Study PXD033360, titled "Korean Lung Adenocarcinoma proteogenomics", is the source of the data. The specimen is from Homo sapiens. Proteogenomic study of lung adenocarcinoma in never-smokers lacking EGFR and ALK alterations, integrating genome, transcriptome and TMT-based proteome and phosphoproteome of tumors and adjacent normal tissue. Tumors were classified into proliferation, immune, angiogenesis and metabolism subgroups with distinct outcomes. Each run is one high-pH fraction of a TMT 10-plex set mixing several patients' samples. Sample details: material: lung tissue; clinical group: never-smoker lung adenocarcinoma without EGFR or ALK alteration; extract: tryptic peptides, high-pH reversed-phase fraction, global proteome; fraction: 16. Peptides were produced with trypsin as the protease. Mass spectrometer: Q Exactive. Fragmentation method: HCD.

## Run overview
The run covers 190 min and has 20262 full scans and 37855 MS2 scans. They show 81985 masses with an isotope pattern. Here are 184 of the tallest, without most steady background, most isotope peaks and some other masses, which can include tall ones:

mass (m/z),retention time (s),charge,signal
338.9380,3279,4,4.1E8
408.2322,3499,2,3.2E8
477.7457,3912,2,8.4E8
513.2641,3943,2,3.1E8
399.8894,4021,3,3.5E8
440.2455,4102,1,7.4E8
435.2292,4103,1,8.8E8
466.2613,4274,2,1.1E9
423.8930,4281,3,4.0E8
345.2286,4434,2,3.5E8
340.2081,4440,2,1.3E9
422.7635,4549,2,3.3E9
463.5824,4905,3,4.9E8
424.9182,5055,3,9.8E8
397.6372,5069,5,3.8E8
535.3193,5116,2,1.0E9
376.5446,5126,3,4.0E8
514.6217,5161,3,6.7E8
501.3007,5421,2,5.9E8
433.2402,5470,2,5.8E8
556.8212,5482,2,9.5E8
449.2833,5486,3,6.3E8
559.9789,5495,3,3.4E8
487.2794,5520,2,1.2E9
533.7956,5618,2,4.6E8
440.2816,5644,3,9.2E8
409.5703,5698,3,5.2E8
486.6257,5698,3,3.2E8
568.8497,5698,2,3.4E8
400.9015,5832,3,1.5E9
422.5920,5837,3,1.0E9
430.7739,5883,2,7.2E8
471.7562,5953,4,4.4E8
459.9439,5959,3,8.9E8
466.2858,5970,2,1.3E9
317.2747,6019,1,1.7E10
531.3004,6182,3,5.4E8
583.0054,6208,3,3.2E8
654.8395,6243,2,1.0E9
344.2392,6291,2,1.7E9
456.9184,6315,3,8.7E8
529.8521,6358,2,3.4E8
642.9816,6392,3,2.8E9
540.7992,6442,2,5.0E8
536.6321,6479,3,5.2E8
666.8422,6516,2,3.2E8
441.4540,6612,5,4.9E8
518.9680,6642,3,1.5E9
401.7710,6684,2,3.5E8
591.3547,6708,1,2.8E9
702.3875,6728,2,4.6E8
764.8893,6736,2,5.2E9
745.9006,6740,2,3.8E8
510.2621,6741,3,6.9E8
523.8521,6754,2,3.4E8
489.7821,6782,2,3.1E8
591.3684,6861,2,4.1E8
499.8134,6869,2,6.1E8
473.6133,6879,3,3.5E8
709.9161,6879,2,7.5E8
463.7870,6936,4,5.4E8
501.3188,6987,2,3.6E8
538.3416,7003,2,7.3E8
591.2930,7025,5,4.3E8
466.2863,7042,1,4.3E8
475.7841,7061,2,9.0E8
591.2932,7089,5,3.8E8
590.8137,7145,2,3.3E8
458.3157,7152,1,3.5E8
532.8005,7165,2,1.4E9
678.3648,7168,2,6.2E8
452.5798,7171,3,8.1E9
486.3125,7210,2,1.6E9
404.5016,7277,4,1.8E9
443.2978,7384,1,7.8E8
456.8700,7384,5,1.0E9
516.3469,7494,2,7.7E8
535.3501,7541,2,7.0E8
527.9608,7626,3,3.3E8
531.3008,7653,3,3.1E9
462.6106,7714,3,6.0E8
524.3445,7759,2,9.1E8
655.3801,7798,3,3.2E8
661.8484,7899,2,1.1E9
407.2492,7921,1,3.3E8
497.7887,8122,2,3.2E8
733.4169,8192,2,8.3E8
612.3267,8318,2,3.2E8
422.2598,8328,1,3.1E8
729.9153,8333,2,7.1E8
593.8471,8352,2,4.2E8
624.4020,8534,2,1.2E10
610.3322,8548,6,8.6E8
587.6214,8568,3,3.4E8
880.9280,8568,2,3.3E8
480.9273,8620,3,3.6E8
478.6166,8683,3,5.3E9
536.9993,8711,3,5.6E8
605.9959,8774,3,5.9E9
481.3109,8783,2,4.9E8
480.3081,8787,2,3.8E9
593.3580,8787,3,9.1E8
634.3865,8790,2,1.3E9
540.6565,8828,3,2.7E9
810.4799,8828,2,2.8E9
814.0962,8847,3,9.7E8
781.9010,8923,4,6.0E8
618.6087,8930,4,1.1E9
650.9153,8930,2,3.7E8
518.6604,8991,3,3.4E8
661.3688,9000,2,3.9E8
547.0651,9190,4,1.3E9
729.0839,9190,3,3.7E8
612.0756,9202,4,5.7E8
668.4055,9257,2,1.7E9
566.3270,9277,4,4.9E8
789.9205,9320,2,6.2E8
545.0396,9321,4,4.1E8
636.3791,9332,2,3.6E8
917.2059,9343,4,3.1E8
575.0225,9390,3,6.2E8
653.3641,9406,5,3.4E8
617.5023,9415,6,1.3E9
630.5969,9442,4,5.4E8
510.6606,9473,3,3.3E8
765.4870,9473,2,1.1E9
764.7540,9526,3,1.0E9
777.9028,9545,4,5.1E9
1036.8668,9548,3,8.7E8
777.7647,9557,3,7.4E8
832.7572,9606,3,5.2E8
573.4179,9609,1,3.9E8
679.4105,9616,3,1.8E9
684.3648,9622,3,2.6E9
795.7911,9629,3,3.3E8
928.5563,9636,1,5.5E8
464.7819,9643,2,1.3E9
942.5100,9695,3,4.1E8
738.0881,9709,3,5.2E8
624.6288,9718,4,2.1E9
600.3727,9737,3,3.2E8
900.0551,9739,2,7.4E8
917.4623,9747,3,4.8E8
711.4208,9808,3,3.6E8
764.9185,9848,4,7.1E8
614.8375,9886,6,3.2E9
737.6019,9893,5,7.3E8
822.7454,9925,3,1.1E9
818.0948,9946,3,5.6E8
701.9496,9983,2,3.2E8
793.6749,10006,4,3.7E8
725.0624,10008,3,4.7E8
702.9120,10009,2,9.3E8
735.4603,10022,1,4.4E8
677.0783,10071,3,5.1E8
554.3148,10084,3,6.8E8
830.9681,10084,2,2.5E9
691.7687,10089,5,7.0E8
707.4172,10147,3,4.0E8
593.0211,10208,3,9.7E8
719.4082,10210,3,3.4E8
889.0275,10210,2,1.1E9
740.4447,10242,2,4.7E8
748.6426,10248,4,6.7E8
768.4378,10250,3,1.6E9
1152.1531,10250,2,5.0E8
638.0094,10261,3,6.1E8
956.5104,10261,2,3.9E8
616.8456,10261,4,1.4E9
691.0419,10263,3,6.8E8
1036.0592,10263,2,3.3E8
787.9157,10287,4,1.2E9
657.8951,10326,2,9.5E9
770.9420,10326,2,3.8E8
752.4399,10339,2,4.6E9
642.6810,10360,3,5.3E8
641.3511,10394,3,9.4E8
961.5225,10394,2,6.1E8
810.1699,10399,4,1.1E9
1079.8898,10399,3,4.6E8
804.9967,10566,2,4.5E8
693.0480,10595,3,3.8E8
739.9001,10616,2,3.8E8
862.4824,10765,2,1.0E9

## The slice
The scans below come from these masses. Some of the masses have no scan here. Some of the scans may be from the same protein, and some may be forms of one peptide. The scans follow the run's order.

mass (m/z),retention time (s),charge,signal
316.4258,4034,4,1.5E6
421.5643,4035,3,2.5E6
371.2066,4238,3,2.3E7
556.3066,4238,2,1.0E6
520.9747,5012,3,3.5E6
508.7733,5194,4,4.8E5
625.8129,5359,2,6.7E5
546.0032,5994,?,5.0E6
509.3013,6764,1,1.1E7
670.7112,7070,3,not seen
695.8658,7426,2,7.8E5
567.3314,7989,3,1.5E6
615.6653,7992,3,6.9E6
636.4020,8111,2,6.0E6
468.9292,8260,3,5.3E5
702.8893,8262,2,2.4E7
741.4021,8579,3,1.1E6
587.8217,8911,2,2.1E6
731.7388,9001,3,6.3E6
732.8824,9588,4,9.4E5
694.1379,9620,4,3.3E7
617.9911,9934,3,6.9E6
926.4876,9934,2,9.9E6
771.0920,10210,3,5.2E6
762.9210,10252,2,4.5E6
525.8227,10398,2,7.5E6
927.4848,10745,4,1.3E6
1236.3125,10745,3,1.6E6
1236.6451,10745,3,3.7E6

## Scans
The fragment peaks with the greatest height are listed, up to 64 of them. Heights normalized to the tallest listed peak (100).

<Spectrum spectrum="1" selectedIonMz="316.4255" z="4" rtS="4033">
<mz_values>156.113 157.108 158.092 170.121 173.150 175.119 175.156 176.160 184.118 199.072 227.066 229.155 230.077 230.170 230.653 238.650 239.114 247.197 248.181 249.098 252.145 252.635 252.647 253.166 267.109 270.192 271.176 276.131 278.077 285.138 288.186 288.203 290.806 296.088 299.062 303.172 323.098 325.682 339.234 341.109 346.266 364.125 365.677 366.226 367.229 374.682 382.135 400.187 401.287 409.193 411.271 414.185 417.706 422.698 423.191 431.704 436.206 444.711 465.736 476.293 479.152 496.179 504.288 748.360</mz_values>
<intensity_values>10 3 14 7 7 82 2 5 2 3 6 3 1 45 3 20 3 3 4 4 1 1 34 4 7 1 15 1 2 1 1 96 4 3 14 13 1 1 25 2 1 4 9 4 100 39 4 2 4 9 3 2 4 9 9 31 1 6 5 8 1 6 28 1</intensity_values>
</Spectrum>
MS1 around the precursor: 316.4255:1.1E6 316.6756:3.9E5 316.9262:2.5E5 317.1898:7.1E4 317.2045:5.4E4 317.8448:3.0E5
Candidate peptides:
- [TMT6plex]-HHEDNLLR | almost certain, 99%
Peak annotations:
b1+: 367.229
y2+: 288.203
y1+: 175.119
whole tag: 230.170
b4++: 374.682
b2++: 252.647
b5++: 431.704
b2+: 504.288
a1+: 339.234
y2-NH3+: 271.176
y1-NH3+: 158.092
b5-H2O++: 422.698
b4-H2O++: 365.677
b5-NH3++: 423.191
a2+: 476.293
HE internal: 267.109
HEDN internal: 496.179
y3+: 401.287
HED internal: 382.135
HE-H2O internal: 249.098
HED-H2O internal: 364.125
HE-CO internal: 239.114
y1-H2O+: 157.108
b1++: 184.118
b4+: 748.360
y2-H2O+: 270.192
DN internal: 230.077

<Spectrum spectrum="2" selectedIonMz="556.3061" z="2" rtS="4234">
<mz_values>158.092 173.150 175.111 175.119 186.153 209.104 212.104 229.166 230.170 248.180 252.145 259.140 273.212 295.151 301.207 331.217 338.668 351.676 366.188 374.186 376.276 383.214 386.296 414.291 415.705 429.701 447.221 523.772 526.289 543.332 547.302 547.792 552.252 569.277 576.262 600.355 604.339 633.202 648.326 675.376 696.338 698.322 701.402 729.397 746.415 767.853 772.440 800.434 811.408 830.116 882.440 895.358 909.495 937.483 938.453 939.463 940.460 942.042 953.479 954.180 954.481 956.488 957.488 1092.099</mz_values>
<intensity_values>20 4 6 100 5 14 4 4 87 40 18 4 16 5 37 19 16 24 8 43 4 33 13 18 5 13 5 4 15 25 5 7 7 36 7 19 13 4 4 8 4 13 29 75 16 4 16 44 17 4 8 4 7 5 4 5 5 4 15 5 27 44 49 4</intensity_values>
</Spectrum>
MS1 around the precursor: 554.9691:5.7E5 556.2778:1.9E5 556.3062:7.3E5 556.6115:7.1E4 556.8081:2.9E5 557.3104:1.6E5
Candidate peptides:
- [TMT6plex]-ALEGEAHR | almost certain, 99%
Peak annotations:
y1+: 175.119
whole tag: 230.170
b5+: 729.397
b6+: 800.434
b1+: 301.207
y5+: 569.277
y3+: 383.214
a5+: 701.402
b3+: 543.332
y1-NH3+: 158.092
b4+: 600.355
b2+: 414.291
y7+: 811.408
a6+: 772.440
a1+: 273.212
AH internal: 209.104
y6+: 698.322
a2+: 386.296
y3-NH3+: 366.188
prec-NH3++: 547.792
y5-NH3+: 552.252
prec-H2O++: 547.302
y2-NH3+: 295.151

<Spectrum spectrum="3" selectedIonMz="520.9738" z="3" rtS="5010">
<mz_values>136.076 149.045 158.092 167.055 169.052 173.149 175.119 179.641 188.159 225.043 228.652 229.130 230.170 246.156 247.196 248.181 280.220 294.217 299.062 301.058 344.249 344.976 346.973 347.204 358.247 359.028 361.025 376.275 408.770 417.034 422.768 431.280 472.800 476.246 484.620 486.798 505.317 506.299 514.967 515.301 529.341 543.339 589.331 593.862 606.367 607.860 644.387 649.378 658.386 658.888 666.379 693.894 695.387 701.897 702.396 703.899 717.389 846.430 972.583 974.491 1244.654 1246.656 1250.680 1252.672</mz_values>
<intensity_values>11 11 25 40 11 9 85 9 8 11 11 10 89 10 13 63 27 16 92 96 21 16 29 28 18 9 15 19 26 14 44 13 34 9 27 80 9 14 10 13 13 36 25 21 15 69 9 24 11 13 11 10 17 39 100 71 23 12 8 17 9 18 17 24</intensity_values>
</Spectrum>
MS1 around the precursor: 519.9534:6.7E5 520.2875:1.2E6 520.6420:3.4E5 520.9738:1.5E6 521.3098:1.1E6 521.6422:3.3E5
Candidate peptides:
- [TMT6plex]-K[TMT6plex]QEQLETAR | almost certain, 99%
Peak annotations:
whole tag: 230.170
y1+: 175.119
b4++: 486.798
b6++: 607.860
b3++: 422.768
b5++: 543.339
y3+: 347.204
y5+: 589.331
y1-NH3+: 158.092
b7-H2O++: 649.378
y6+: 717.389
b2++: 358.247
y8+: 974.491
b1++: 294.217
b7++ M+1: 658.888
prec-NH3+++: 515.301
y7+: 846.430
b7++: 658.386
y2-NH3+: 229.130
y2+: 246.156
prec-H2O+++: 514.967
y4+: 476.246
b4+: 972.583

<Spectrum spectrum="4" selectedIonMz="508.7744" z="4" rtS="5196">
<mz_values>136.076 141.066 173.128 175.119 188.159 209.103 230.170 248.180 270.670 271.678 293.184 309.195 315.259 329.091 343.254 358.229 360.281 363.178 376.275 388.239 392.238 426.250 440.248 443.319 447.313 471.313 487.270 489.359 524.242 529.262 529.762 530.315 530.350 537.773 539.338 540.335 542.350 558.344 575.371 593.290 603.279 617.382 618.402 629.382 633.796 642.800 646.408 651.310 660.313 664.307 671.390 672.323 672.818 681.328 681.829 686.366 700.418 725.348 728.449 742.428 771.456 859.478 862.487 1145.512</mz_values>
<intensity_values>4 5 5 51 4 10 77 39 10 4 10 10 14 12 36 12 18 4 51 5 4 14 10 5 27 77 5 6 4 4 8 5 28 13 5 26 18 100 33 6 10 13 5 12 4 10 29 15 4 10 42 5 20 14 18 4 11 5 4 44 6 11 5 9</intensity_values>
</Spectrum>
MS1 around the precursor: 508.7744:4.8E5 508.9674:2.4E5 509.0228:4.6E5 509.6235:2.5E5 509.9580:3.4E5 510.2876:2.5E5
Candidate peptides: not identified

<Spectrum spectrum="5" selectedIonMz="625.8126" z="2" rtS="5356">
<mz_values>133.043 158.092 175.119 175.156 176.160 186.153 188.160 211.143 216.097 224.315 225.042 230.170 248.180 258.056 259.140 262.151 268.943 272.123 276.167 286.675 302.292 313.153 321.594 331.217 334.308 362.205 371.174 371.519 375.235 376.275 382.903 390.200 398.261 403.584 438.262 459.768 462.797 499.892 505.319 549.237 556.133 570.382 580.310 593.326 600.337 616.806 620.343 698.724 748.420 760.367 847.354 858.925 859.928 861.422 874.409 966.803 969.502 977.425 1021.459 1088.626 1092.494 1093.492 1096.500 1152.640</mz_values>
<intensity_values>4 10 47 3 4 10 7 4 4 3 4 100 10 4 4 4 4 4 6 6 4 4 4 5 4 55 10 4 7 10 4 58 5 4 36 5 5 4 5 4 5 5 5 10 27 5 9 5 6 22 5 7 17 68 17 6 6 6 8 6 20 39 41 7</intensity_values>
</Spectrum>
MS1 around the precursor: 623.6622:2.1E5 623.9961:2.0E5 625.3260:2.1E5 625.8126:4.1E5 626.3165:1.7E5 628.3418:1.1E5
Candidate peptides:
- [TMT6plex]-C[Carbamidomethyl]PLC[Carbamidomethyl]NTTR | almost certain, 98%
Peak annotations:
whole tag: 230.170
y7+: 861.422
b1+: 390.200
a1+: 362.205
y1+: 175.119
b3+: 600.337
b4+: 760.367
b5+: 874.409
y1-NH3+: 158.092
PLC[Carbamidomethyl] internal: 371.174
y2+: 276.167
prec-H2O++: 616.806
imm C(cam): 133.043
y2-NH3+: 259.140

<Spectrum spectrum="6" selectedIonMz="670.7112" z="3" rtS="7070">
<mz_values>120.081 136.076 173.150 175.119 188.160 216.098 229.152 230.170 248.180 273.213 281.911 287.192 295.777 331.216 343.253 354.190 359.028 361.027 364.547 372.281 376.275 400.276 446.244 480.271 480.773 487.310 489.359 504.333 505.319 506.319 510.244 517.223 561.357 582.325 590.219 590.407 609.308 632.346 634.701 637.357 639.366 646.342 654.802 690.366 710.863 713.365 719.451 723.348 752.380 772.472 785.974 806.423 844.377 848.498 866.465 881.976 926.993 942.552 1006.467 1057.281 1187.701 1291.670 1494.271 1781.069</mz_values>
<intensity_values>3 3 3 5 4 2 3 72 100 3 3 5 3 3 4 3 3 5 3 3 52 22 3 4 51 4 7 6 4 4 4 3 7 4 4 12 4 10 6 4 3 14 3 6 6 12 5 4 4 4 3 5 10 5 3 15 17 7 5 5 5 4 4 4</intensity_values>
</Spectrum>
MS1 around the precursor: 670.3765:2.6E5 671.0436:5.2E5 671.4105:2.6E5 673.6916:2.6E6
Candidate peptides: unidentified

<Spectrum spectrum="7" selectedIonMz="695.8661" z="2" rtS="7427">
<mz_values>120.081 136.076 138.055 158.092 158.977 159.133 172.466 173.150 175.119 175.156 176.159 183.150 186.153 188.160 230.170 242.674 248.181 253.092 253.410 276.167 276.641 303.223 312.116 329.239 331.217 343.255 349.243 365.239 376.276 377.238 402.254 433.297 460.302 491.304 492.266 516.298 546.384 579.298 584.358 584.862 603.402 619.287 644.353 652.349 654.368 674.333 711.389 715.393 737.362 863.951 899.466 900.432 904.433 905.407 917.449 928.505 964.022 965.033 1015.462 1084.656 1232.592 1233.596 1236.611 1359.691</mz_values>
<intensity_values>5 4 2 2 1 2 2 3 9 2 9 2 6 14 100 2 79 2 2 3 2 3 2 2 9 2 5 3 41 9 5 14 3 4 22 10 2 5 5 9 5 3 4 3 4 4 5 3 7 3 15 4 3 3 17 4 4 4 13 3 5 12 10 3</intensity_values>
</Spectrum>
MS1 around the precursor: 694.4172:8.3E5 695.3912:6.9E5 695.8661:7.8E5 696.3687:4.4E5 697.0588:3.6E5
Candidate peptides:
- [TMT6plex]-FDSTGYDK[TMT6plex] | almost certain, 99%
Peak annotations:
whole tag: 230.170
y1+: 376.276
b2+: 492.266
y6+: 899.466
b7+: 1015.462
b1+: 377.238
b5+: 737.362
y4+: 711.389
imm F: 120.081
a1+: 349.243
b3+: 579.298
y2+: 491.304
imm Y: 136.076
b6+: 900.432
y3+: 654.368

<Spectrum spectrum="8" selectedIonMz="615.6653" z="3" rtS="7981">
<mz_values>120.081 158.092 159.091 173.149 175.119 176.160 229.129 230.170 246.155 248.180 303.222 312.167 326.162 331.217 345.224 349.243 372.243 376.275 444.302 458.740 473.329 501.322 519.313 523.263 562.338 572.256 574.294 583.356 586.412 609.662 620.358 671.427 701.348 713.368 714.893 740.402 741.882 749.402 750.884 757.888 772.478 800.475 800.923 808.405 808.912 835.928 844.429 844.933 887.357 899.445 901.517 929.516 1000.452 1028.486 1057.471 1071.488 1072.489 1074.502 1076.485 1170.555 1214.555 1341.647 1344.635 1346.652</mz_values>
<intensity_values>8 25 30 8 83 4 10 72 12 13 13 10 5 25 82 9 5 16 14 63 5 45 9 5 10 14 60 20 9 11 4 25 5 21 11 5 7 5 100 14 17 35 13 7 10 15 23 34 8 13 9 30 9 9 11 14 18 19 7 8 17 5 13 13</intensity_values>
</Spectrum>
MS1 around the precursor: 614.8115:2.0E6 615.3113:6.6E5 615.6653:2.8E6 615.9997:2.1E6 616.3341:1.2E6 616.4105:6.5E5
Candidate peptides:
- [TMT6plex]-TLGLGEEWRGGDVAR | almost certain, 99%
Peak annotations:
b12++: 750.884
y1+: 175.119
y3+: 345.224
whole tag: 230.170
y8++: 458.740
y6+: 574.294
b3+: 501.322
b6+: 800.475
b7+: 929.516
imm W: 159.091
b5+: 671.427
y1-NH3+: 158.092
b1+: 331.217
y7-NH3+: 713.368
y11-NH3+: 1214.555
a6+: 772.478
b2+: 444.302
y14++: 757.888
y8-NH3+: 899.445
a1+: 303.222
y2+: 246.155
prec-H2O+++: 609.662
y2-NH3+: 229.129
y9-NH3+: 1028.486
a7+: 901.517
b12-H2O++: 741.882
a3+: 473.329
y13++: 701.348
y9++: 523.263

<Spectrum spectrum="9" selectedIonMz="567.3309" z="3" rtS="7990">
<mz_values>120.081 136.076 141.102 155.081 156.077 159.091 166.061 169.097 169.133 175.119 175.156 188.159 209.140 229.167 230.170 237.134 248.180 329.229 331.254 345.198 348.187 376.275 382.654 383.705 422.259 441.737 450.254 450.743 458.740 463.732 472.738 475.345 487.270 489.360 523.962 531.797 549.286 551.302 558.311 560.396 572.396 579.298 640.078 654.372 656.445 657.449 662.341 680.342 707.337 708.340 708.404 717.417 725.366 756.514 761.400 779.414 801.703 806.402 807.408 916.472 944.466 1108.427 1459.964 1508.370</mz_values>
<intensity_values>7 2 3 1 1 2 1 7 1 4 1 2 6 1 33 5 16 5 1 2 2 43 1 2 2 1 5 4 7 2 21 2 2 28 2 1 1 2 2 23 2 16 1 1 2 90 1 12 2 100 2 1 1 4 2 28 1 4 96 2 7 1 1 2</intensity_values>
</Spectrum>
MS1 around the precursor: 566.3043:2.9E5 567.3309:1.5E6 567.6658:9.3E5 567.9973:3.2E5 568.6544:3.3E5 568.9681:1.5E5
Candidate peptides:
- [TMT6plex]-GYEEVHVPALK[TMT6plex] | almost certain, 99%
Peak annotations:
b4+: 708.340
b5+: 807.408
y4+: 657.449
y1+: 376.275
whole tag: 230.170
y2+: 489.360
a5+: 779.414
y3+: 560.396
b6++: 472.738
b3+: 579.298
a4+: 680.342
b6+: 944.466
PA internal: 169.097
VH-CO internal: 209.140
b2+: 450.254
VH internal: 237.134
y4++: 329.229
y5+: 756.514
PA-CO internal: 141.102
a3+: 551.302
a6+: 916.472
imm Y: 136.076
b6-H2O++: 463.732
a2+: 422.259

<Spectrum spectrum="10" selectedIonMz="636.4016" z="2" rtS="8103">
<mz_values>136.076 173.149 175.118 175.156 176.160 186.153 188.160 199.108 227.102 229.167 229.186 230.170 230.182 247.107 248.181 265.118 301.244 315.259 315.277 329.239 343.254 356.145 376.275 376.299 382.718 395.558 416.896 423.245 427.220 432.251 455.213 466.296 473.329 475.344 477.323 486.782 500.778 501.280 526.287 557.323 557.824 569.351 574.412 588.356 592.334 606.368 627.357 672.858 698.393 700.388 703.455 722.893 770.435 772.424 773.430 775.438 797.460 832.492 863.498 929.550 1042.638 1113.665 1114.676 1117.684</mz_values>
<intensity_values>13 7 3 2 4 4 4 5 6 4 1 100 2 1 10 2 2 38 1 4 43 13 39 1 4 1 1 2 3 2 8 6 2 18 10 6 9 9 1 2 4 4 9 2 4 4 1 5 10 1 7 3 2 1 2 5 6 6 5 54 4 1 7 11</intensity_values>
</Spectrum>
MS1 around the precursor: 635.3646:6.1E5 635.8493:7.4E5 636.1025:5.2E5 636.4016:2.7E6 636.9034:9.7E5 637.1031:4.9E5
Candidate peptides:
- [TMT6plex]-LPEEVVK[TMT6plex] | almost certain, 99%
Peak annotations:
whole tag: 230.170
y6+: 929.550
b1+: 343.254
y1+: 376.275
a1+: 315.259
y2+: 475.344
PEE internal: 356.145
b4+: 698.393
y3+: 574.412
PEEV internal: 455.213
y4+: 703.455
PE internal: 227.102
y5+: 832.492
b5+: 797.460
PE-CO internal: 199.108
b3+: 569.351

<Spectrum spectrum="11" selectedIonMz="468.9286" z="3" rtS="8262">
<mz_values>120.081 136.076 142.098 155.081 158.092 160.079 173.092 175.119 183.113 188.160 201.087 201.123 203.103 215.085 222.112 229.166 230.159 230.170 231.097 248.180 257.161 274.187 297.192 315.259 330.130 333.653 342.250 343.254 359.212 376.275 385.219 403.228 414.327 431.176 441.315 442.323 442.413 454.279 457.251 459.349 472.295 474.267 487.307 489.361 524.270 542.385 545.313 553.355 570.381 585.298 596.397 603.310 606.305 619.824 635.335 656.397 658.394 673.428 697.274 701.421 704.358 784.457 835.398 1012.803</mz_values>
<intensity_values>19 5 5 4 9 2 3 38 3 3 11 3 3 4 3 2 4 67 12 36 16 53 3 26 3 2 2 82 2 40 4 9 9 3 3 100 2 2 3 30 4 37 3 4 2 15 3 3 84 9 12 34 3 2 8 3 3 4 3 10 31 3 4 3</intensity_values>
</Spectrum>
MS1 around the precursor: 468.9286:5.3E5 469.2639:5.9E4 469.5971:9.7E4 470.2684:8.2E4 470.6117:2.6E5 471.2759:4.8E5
Candidate peptides:
- [TMT6plex]-IVQMTEAEVR | almost certain, 99%
Peak annotations:
b2+: 442.323
b3+: 570.381
b1+: 343.254
whole tag: 230.170
y2+: 274.187
y1+: 175.119
y4+: 474.267
y5+: 603.310
y6+: 704.358
a1+: 315.259
y2-NH3+: 257.161
a3+: 542.385
TE internal: 231.097
EA internal: 201.087
b4+: 701.421
y5-H2O+: 585.298
y1-NH3+: 158.092
a2+: 414.327
y3+: 403.228
y7+: 835.398
y3-H2O+: 385.219
a4+: 673.428
EA-CO internal: 173.092
b3-NH3+: 553.355
b5-H2O+: 784.457
TE-CO internal: 203.103
TEAE internal: 431.176
EAE internal: 330.130

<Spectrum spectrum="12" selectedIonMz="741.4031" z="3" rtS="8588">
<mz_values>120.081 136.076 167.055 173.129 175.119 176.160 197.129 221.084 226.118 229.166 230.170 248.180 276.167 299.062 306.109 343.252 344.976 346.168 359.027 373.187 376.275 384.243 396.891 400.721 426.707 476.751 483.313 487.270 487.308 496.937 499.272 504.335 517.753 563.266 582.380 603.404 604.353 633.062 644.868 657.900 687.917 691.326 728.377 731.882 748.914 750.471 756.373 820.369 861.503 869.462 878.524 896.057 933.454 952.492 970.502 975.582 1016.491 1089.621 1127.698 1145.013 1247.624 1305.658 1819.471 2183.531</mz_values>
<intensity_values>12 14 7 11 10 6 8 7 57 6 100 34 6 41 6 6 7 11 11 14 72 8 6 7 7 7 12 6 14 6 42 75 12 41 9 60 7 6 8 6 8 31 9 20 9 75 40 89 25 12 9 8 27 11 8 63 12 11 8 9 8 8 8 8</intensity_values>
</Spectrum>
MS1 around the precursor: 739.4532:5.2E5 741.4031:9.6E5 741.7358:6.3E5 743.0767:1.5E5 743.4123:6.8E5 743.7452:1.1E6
Candidate peptides:
- [TMT6plex]-AM[Oxidation]DQEITVNPQFVQK[TMT6plex] | almost certain, 99%
Peak annotations:
whole tag: 230.170
b5+: 820.369
y4+: 750.471
y2+: 504.335
y1+: 376.275
y6+: 975.582
y3+: 603.404
PQ internal: 226.118
b3-CH4SO+: 499.272
b3+: 563.266
b5-CH4SO+: 756.373
b4+: 691.326
b6+: 933.454
y5-NH3+: 861.503
PQF internal: 373.187
y2-NH3+: 487.308
imm F: 120.081
b7-H2O+: 1016.491
y14-H2O++: 952.492
y7+: 1089.621
y5+: 878.524
b9+: 1247.624
b7-CH4SO+: 970.502
b2-CH4SO+: 384.243

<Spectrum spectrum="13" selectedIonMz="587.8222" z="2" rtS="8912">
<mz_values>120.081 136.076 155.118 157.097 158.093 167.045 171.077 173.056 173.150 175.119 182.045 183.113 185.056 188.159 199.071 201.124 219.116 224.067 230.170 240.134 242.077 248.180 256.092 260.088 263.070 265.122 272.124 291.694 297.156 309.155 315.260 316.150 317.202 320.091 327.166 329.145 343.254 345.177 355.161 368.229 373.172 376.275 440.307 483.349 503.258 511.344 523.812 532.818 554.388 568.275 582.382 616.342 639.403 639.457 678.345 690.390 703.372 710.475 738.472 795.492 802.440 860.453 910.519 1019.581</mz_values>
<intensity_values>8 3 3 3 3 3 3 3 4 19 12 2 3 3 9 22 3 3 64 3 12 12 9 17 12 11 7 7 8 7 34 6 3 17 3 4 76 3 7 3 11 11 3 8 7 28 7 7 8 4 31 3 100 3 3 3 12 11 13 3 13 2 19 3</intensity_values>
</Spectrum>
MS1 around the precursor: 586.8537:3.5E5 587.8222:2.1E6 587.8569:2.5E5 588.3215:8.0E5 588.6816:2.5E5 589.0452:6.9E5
Candidate peptides:
- [TMT6plex]-LPAAGVGDM[Oxidation]V | almost certain, 99%
Peak annotations:
b5+: 639.403
b1+: 343.254
whole tag: 230.170
a1+: 315.260
b4+: 582.382
b3+: 511.344
y2-CH4SO+: 201.124
b8+: 910.519
GDM[Oxidation] internal: 320.091
b6+: 738.472
DM[Oxidation] internal: 263.070
a6+: 710.475
y2+: 265.122
y4-CH4SO+: 373.172
a3+: 483.349
a4+: 554.388
PAAG internal: 297.156
VGD internal: 272.124
y3-CH4SO+: 316.150
GVGD internal: 329.145
GV internal: 157.097
GD internal: 173.056
b7+: 795.492
b2+: 440.307
PAA internal: 240.134

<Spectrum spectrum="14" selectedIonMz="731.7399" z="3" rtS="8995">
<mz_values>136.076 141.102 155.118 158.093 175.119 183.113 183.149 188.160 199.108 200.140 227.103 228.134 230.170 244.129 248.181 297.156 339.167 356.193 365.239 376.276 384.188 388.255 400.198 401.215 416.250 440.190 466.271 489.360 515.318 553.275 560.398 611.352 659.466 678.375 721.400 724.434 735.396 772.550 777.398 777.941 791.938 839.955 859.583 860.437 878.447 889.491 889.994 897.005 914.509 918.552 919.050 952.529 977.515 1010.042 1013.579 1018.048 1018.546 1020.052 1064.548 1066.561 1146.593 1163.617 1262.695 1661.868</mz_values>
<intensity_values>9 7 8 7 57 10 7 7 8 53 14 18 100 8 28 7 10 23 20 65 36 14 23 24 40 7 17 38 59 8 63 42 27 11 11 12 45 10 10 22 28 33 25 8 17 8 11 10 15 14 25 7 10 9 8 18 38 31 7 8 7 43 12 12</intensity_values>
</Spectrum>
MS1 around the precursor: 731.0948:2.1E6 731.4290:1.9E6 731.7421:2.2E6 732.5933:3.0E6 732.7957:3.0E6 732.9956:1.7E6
Candidate peptides:
- [TMT6plex]-WVPYRVPNNNLPIPER | almost certain, 99%
Peak annotations:
whole tag: 230.170
b2+: 515.318
y1+: 175.119
NL-CO internal: 200.140
b10++: 735.396
y10+: 1163.617
y5+: 611.352
b1+: 416.250
y3-NH3+: 384.188
y14++: 839.955
b11++: 791.938
y3+: 401.215
NL internal: 228.134
b5++: 466.271
b5-NH3+: 914.509
PE internal: 227.103
a1+: 388.255
y11+: 1262.695
y14-NH3+: 1661.868
y6+: 724.434
b9++: 678.375
y15++ M+1: 889.994
b13++: 897.005
imm Y: 136.076
PNNNL internal: 553.275
b6-NH3+: 1013.579
y15++: 889.491
y9+: 1066.561
PE-CO internal: 199.108
y8+: 952.529
PNNN internal: 440.190
y10-NH3+: 1146.593
y1-NH3+: 158.093

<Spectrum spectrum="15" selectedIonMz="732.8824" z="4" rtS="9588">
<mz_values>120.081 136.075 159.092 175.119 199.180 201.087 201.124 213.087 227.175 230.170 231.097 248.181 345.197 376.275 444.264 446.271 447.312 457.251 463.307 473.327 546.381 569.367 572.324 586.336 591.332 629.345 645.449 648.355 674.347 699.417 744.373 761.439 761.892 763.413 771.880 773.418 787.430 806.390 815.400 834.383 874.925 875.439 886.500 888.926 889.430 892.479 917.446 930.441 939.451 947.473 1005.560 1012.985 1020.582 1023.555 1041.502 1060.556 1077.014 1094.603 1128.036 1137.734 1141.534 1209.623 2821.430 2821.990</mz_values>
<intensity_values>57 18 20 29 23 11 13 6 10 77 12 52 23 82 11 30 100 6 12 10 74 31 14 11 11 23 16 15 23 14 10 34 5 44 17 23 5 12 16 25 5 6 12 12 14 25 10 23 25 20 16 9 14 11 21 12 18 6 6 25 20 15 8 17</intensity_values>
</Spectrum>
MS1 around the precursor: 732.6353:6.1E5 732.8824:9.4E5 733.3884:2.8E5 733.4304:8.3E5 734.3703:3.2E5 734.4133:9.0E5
Candidate peptides:
- [TMT6plex]-DVQGWGENDRGVSFTFGADVVSK[TMT6plex] | highly likely, 90%
Peak annotations:
y1+: 376.275
whole tag: 230.170
imm F: 120.081
y13-NH3++: 763.413
b15++: 939.451
b4+: 629.345
b1+: 345.197
b15-H2O++: 930.441
b17++: 1041.502
imm W: 159.092
b18++: 1077.014
b12++: 771.880
b13++: 815.400
b14++ M+1: 889.430
b3+: 572.324
b13-H2O++: 806.390
y2+: 463.307
b14++: 888.926
b2+: 444.264
b16++: 1012.985

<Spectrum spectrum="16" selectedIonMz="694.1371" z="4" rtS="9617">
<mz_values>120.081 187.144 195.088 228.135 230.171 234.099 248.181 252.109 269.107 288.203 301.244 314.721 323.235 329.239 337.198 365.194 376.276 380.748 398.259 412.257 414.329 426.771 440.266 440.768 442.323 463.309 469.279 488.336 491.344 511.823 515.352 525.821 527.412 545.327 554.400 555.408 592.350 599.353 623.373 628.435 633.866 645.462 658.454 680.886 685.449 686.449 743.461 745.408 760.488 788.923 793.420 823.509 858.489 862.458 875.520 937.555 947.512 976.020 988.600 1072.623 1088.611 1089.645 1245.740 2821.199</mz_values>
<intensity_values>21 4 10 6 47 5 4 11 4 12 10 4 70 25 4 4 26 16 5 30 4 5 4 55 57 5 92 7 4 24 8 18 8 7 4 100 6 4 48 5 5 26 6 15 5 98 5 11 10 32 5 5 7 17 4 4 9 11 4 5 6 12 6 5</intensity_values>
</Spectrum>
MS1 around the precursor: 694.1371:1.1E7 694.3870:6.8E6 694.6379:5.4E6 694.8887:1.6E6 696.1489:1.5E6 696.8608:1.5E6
Candidate peptides:
- [TMT6plex]-VLIMHGGLFSEDGVTLDDIRK[TMT6plex] | almost certain, 99%
Peak annotations:
b3+: 555.408
b4+: 686.449
b7++: 469.279
y3++: 323.235
b2+: 442.323
b6++: 440.768
y9++: 623.373
whole tag: 230.171
y12++: 788.923
b5++: 412.257
y1+: 376.276
y3+: 645.462
b1+: 329.239
imm F: 120.081
b8++: 525.821
y13++: 862.458
y4++: 380.748
y10++: 680.886
y7+: 1089.645
y16++: 976.020
HGG internal: 252.109
y11++: 745.408
a1+: 301.244
HG internal: 195.088
y4+: 760.488
y15++: 947.512
a3+: 527.412
y2-NH3+: 515.352
y7++: 545.327
y5-NH3+: 858.489
y9+: 1245.740
GGL internal: 228.135
a4+: 658.454
b13++: 793.420
y7-NH3+: 1072.623
y4-NH3+: 743.461
y3-NH3+: 628.435
b5+: 823.509
b10-H2O++: 633.866
y5+: 875.520
b9++: 599.353
a2+: 414.329
y6+: 988.600
b7+: 937.555
y3-NH3++: 314.721
HGGL internal: 365.194
MH internal: 269.107

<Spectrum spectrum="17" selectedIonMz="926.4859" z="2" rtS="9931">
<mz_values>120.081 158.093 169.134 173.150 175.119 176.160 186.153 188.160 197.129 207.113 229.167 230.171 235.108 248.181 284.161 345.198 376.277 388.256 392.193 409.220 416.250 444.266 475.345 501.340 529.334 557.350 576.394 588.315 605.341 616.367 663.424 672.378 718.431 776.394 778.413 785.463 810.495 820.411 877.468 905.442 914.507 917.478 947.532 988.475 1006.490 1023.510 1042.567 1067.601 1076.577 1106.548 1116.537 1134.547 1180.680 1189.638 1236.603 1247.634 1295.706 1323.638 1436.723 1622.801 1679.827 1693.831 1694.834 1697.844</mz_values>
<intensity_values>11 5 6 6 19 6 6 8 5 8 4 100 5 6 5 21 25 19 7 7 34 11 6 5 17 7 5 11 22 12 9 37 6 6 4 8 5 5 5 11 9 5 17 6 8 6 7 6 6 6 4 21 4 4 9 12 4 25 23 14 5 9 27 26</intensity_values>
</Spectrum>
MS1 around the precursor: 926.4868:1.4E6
Candidate peptides:
- [TMT6plex]-WLSC[Carbamidomethyl]ETQLPVSFR | almost certain, 99%
Peak annotations:
whole tag: 230.171
b1+: 416.250
y11+: 1323.638
y12+: 1436.723
y5+: 605.341
b7+: 1134.547
a1+: 388.256
y1+: 175.119
b2+: 529.334
y8+: 947.532
b8+: 1247.634
b3+: 616.367
b5+: 905.442
imm F: 120.081
y5-NH3+: 588.315
y10+: 1236.603
b6+: 1006.490
SF-CO internal: 207.113
y3-NH3+: 392.193
y3+: 409.220
a7+: 1106.548
b4+: 776.394
PV-CO internal: 169.134
y6+: 718.431
y9+: 1076.577
b6-H2O+: 988.475
prec-H2O++: 917.478
PVS internal: 284.161
PV internal: 197.129
SF internal: 235.108
y1-NH3+: 158.093
a2+: 501.340
b7-H2O+: 1116.537

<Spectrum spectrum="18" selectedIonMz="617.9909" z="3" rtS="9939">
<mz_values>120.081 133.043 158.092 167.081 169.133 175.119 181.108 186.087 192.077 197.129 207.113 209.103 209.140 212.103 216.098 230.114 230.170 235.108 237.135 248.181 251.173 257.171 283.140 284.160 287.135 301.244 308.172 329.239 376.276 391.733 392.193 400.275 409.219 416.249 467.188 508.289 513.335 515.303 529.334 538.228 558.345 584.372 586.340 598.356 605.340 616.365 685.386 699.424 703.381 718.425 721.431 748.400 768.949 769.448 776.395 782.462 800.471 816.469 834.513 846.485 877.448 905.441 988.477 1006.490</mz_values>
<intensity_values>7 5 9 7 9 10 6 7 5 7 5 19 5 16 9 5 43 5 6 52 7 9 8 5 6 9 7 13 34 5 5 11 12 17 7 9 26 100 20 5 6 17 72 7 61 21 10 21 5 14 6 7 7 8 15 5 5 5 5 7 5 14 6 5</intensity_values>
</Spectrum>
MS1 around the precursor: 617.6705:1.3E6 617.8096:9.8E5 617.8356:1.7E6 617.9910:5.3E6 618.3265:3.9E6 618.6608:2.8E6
The same neutral mass as scan 17, in a different charge state and at about the same time. Shared peaks include scan 17's b3+, b4+, b5+, b6+, y1+, y3+, y5+ and y6+.
Candidate peptides:
- [TMT6plex]-WLSC[Carbamidomethyl]ETQLPVSFR | almost certain, 99%
Peak annotations:
y5+: 605.340
whole tag: 230.170
b3+: 616.365
b2+: 529.334
b1+: 416.249
b4+: 776.395
b5+: 905.441
y6+: 718.425
y3+: 409.219
y1+: 175.119
y1-NH3+: 158.092
y4+: 508.289
a4+: 748.400
y7+: 846.485
b3-H2O+: 598.356
imm F: 120.081
b6-H2O+: 988.477
b6+: 1006.490
y3-NH3+: 392.193
PVS internal: 284.160
a5+: 877.448
imm C(cam): 133.043

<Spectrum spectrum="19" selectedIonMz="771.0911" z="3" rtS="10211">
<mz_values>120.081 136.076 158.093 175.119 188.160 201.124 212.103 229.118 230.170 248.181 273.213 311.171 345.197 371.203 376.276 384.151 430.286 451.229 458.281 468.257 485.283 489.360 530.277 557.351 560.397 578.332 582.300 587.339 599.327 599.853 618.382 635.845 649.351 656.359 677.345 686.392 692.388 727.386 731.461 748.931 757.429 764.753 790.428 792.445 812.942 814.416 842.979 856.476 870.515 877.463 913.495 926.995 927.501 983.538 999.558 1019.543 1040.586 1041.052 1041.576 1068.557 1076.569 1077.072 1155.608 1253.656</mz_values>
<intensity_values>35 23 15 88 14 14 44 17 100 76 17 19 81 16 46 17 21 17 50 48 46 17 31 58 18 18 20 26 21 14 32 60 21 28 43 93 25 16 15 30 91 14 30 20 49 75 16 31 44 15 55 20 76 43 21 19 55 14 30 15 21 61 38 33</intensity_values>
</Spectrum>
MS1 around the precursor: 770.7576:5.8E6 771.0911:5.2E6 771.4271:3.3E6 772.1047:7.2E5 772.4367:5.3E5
Candidate peptides:
- [TMT6plex]-DLVEALERDIISQNPNVR at M+1 | almost certain, 99%
Peak annotations:
whole tag: 230.170
b4+: 686.392
b5+: 757.429
y1+: 175.119
b1+: 345.197
y8+: 927.501
y7+: 814.416
b9++: 635.845
b3+: 557.351
b14++: 913.495
y9+: 1040.586
b2+: 458.281
y14++: 812.942
y4-NH3+: 468.257
y4+: 485.283
NP internal: 212.103
b6+: 870.515
y17++: 983.538
y10+: 1155.608
b9-NH3+: 1253.656
b13++: 856.476
b11++: 748.931
y11++: 656.359
b10++: 692.388
a2+: 430.286
y5+: 599.327
b7+: 999.558
y5-NH3+: 582.300
b12++: 792.445
y16++: 926.995
PNV internal: 311.171
b8++: 578.332
VE internal: 229.118
y3-NH3+: 371.203
y6+: 727.386
y1-NH3+: 158.093
y15++: 877.463
IS internal: 201.124
prec-H2O+++: 764.753

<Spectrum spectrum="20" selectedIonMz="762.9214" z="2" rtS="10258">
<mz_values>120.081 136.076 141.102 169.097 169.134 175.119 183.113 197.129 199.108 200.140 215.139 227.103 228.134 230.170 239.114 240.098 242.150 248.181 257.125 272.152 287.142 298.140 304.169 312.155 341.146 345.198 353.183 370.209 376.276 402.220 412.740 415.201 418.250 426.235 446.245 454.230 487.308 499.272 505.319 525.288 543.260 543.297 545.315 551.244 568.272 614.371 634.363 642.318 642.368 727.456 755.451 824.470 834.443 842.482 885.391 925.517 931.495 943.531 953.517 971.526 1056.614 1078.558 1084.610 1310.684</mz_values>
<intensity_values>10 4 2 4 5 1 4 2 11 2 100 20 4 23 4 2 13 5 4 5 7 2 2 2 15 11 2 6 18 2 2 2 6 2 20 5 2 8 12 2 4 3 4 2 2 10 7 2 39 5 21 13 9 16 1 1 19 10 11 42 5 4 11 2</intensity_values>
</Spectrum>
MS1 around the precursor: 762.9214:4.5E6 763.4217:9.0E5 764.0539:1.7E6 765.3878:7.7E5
Candidate peptides:
- [TMT6plex]-DTPVLSELPEPV | almost certain, 99%
Peak annotations:
y2+: 215.139
b7+: 971.526
b4+: 642.368
whole tag: 230.170
b5+: 755.451
b2+: 446.245
PE internal: 227.103
b6+: 842.482
b6-H2O+: 824.470
b1+: 345.198
b8+: 1084.610
TP internal: 199.108
b7-H2O+: 953.517
a4+: 614.371
a7+: 943.531
a2+: 418.250
a5+: 727.456
a8+: 1056.614
b3+: 543.297
y2-H2O+: 197.129
b3-H2O+: 525.288

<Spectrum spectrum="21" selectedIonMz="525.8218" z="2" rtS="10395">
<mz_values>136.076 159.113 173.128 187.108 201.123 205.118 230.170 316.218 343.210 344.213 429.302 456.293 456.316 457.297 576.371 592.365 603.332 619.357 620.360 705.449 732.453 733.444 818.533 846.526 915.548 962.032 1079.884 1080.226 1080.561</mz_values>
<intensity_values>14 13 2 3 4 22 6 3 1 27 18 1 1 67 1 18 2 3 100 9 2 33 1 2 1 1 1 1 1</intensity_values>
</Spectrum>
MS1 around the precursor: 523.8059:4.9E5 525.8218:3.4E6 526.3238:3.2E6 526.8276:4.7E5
Candidate peptides:
- [TMT6plex]-NLYIISV | highly likely, 95%
Peak annotations:
b3+: 620.360
b2+: 457.297
b4+: 733.444
b1+: 344.213
y2+: 205.118
a3+: 592.365
a2+: 429.302
imm Y: 136.076
a4+: 705.449
whole tag: 230.170
IS internal: 201.123
y2-H2O+: 187.108
a1+: 316.218
IS-CO internal: 173.128
b5+: 846.526
b3-NH3+: 603.332
a5+: 818.533
b6-H2O+: 915.548

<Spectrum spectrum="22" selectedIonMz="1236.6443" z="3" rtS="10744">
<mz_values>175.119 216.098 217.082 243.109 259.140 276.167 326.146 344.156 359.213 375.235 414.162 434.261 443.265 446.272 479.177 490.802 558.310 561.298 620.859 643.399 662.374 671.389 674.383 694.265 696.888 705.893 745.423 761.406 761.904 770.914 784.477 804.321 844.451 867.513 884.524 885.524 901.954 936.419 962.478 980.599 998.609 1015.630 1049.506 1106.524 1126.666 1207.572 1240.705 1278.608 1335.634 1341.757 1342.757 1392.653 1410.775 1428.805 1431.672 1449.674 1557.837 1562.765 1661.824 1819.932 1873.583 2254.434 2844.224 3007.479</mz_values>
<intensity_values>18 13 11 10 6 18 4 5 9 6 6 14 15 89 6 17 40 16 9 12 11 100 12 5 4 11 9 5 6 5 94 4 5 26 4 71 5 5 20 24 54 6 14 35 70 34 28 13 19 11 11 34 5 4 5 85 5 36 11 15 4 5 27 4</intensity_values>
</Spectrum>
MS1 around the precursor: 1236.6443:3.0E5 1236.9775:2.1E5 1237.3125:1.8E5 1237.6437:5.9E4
Candidate peptides:
- [TMT6plex]-EAQLLTLQNTSEFDILVIGGGATGSGC[Carbamidomethyl]ALDAVTR at M+1 | almost certain, 99%
Peak annotations:
b4+: 671.389
b5+: 784.477
y4+: 446.272
y16+: 1449.674
b6+: 885.524
b8+: 1126.666
b7+: 998.609
b3+: 558.310
y17+: 1562.765
y11+: 1106.524
y15+: 1392.653
y12+: 1207.572
b9+: 1240.705
b6-H2O+: 867.513
b7-H2O+: 980.599
y9+: 962.478
y14+: 1335.634
y2+: 276.167
y1+: 175.119
y5+: 561.298
b14+: 1819.932
y10+: 1049.506
NT internal: 216.098
y13+: 1278.608
a4+: 643.399
y6+: 674.383
SE internal: 217.082
y18+: 1661.824
b10+ M+1: 1342.757
b10+: 1341.757
QN internal: 243.109
b1+: 359.213
y7+: 745.423
y2-NH3+: 259.140
SEFD internal: 479.177
y3+: 375.235
QNT internal: 344.156
y16-H2O+: 1431.672
b11-H2O+: 1410.775
b12+: 1557.837
QNT-H2O internal: 326.146

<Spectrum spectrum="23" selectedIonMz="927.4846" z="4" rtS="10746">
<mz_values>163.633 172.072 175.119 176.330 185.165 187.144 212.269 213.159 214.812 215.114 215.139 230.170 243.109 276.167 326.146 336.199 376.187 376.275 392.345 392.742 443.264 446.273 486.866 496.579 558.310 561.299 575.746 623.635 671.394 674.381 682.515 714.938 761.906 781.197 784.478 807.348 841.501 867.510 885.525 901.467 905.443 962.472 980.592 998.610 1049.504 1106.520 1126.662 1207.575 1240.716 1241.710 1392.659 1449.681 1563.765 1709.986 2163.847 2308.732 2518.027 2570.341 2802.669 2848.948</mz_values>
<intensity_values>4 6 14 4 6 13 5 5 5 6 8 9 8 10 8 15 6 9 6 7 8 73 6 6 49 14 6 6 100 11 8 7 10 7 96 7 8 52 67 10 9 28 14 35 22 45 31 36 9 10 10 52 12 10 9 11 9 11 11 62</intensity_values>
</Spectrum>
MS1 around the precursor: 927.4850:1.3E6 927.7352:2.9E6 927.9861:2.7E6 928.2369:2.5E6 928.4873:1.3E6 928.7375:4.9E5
Candidate peptides:
- [TMT6plex]-EAQLLTLQNTSEFDILVIGGGATGSGC[Carbamidomethyl]ALDAVTR | almost certain, 99%
Peak annotations:
b4+: 671.394
b5+: 784.478
y4+: 446.273
b6+: 885.525
y16+: 1449.681
b6-H2O+: 867.510
b3+: 558.310
y11+: 1106.520
y12+: 1207.575
b7+: 998.610
b8+: 1126.662
y9+: 962.472
y10+: 1049.504
y1+: 175.119
y5+: 561.299
b7-H2O+: 980.592
LT-CO internal: 187.144
y6+: 674.381
y15+: 1392.659
y2+: 276.167
b9+ M+1: 1241.710
y8+: 905.443
b9+: 1240.716
whole tag: 230.170
LT internal: 215.139
QN internal: 243.109
FDI internal: 376.187
LV-CO internal: 185.165
QN-CO internal: 215.114
GGG internal: 172.072
LV internal: 213.159

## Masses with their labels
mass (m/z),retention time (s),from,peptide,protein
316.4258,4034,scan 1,[TMT6plex]-HHEDNLLR,SNRNP200
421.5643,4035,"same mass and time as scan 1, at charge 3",[TMT6plex]-HHEDNLLR,SNRNP200
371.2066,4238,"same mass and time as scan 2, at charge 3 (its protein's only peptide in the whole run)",[TMT6plex]-ALEGEAHR,NCF2 (rests on one peptide)
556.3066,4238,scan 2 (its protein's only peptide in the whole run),[TMT6plex]-ALEGEAHR,NCF2 (rests on one peptide)
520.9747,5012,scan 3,[TMT6plex]-K[TMT6plex]QEQLETAR,GPD2
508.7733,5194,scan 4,unlabelled,-
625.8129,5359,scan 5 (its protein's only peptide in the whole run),[TMT6plex]-C[Carbamidomethyl]PLC[Carbamidomethyl]NTTR,ATG14 (rests on one peptide)
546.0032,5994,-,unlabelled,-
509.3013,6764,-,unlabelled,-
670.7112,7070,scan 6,unlabelled,-
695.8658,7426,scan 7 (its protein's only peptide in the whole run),[TMT6plex]-FDSTGYDK[TMT6plex],KATNA1 (rests on one peptide)
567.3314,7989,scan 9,[TMT6plex]-GYEEVHVPALK[TMT6plex],SNRNP200
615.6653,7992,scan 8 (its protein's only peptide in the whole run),[TMT6plex]-TLGLGEEWRGGDVAR,PLOD3 (rests on one peptide)
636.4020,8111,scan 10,[TMT6plex]-LPEEVVK[TMT6plex],SNRNP200
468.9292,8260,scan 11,[TMT6plex]-IVQMTEAEVR,PPP1CB
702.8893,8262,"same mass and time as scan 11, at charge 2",[TMT6plex]-IVQMTEAEVR,PPP1CB
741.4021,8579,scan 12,[TMT6plex]-AM[Oxidation]DQEITVNPQFVQK[TMT6plex],COPS3
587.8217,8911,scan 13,[TMT6plex]-LPAAGVGDM[Oxidation]V,RPL23
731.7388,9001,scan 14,[TMT6plex]-WVPYRVPNNNLPIPER,AEBP1
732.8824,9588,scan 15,[TMT6plex]-DVQGWGENDRGVSFTFGADVVSK[TMT6plex],PPP1CB
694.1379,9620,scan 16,[TMT6plex]-VLIMHGGLFSEDGVTLDDIRK[TMT6plex],PPP5C
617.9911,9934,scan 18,[TMT6plex]-WLSC[Carbamidomethyl]ETQLPVSFR,SNRNP200
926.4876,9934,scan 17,[TMT6plex]-WLSC[Carbamidomethyl]ETQLPVSFR,SNRNP200
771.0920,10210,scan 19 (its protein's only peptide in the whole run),[TMT6plex]-DLVEALERDIISQNPNVR at M+1,KATNA1 (rests on one peptide)
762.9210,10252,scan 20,[TMT6plex]-DTPVLSELPEPV,AEBP1
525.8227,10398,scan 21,[TMT6plex]-NLYIISV,RPL23
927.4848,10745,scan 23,[TMT6plex]-EAQLLTLQNTSEFDILVIGGGATGSGC[Carbamidomethyl]ALDAVTR,GPD2
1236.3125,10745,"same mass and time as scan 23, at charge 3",[TMT6plex]-EAQLLTLQNTSEFDILVIGGGATGSGC[Carbamidomethyl]ALDAVTR,GPD2
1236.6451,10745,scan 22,[TMT6plex]-EAQLLTLQNTSEFDILVIGGGATGSGC[Carbamidomethyl]ALDAVTR at M+1,GPD2

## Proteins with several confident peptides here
- Scans 1, 9, 10, 17 and 18: 4 peptides of U5 small nuclear ribonucleoprotein 200 kDa helicase (SNRNP200, O75643). These scans cover residues 441-451, 1135-1141, 1275-1287 and 1862-1869 of its 2136 residues.
- Scans 3, 22 and 23: 2 peptides of Glycerol-3-phosphate dehydrogenase, mitochondrial (GPD2, P43304). These scans cover residues 58-91 and 588-596 of its 727 residues.
- Scans 7 and 19: 2 peptides of Katanin p60 ATPase-containing subunit A1 (KATNA1, O75449). These scans cover residues 182-207 of its 491 residues.
- Scans 11 and 15: 2 peptides of Serine/threonine-protein phosphatase PP1-beta catalytic subunit (PPP1CB, P62140). These scans cover residues 26-35 and 211-233 of its 327 residues.
- Scans 13 and 21: 2 peptides of Large ribosomal subunit protein uL14 (RPL23, P62829). These scans cover residues 36-42 and 52-61 of its 140 residues.
- Scans 14 and 20: 2 peptides of Adipocyte enhancer-binding protein 1 (AEBP1, Q8IUX7). These scans cover residues 504-515 and 717-732 of its 1158 residues.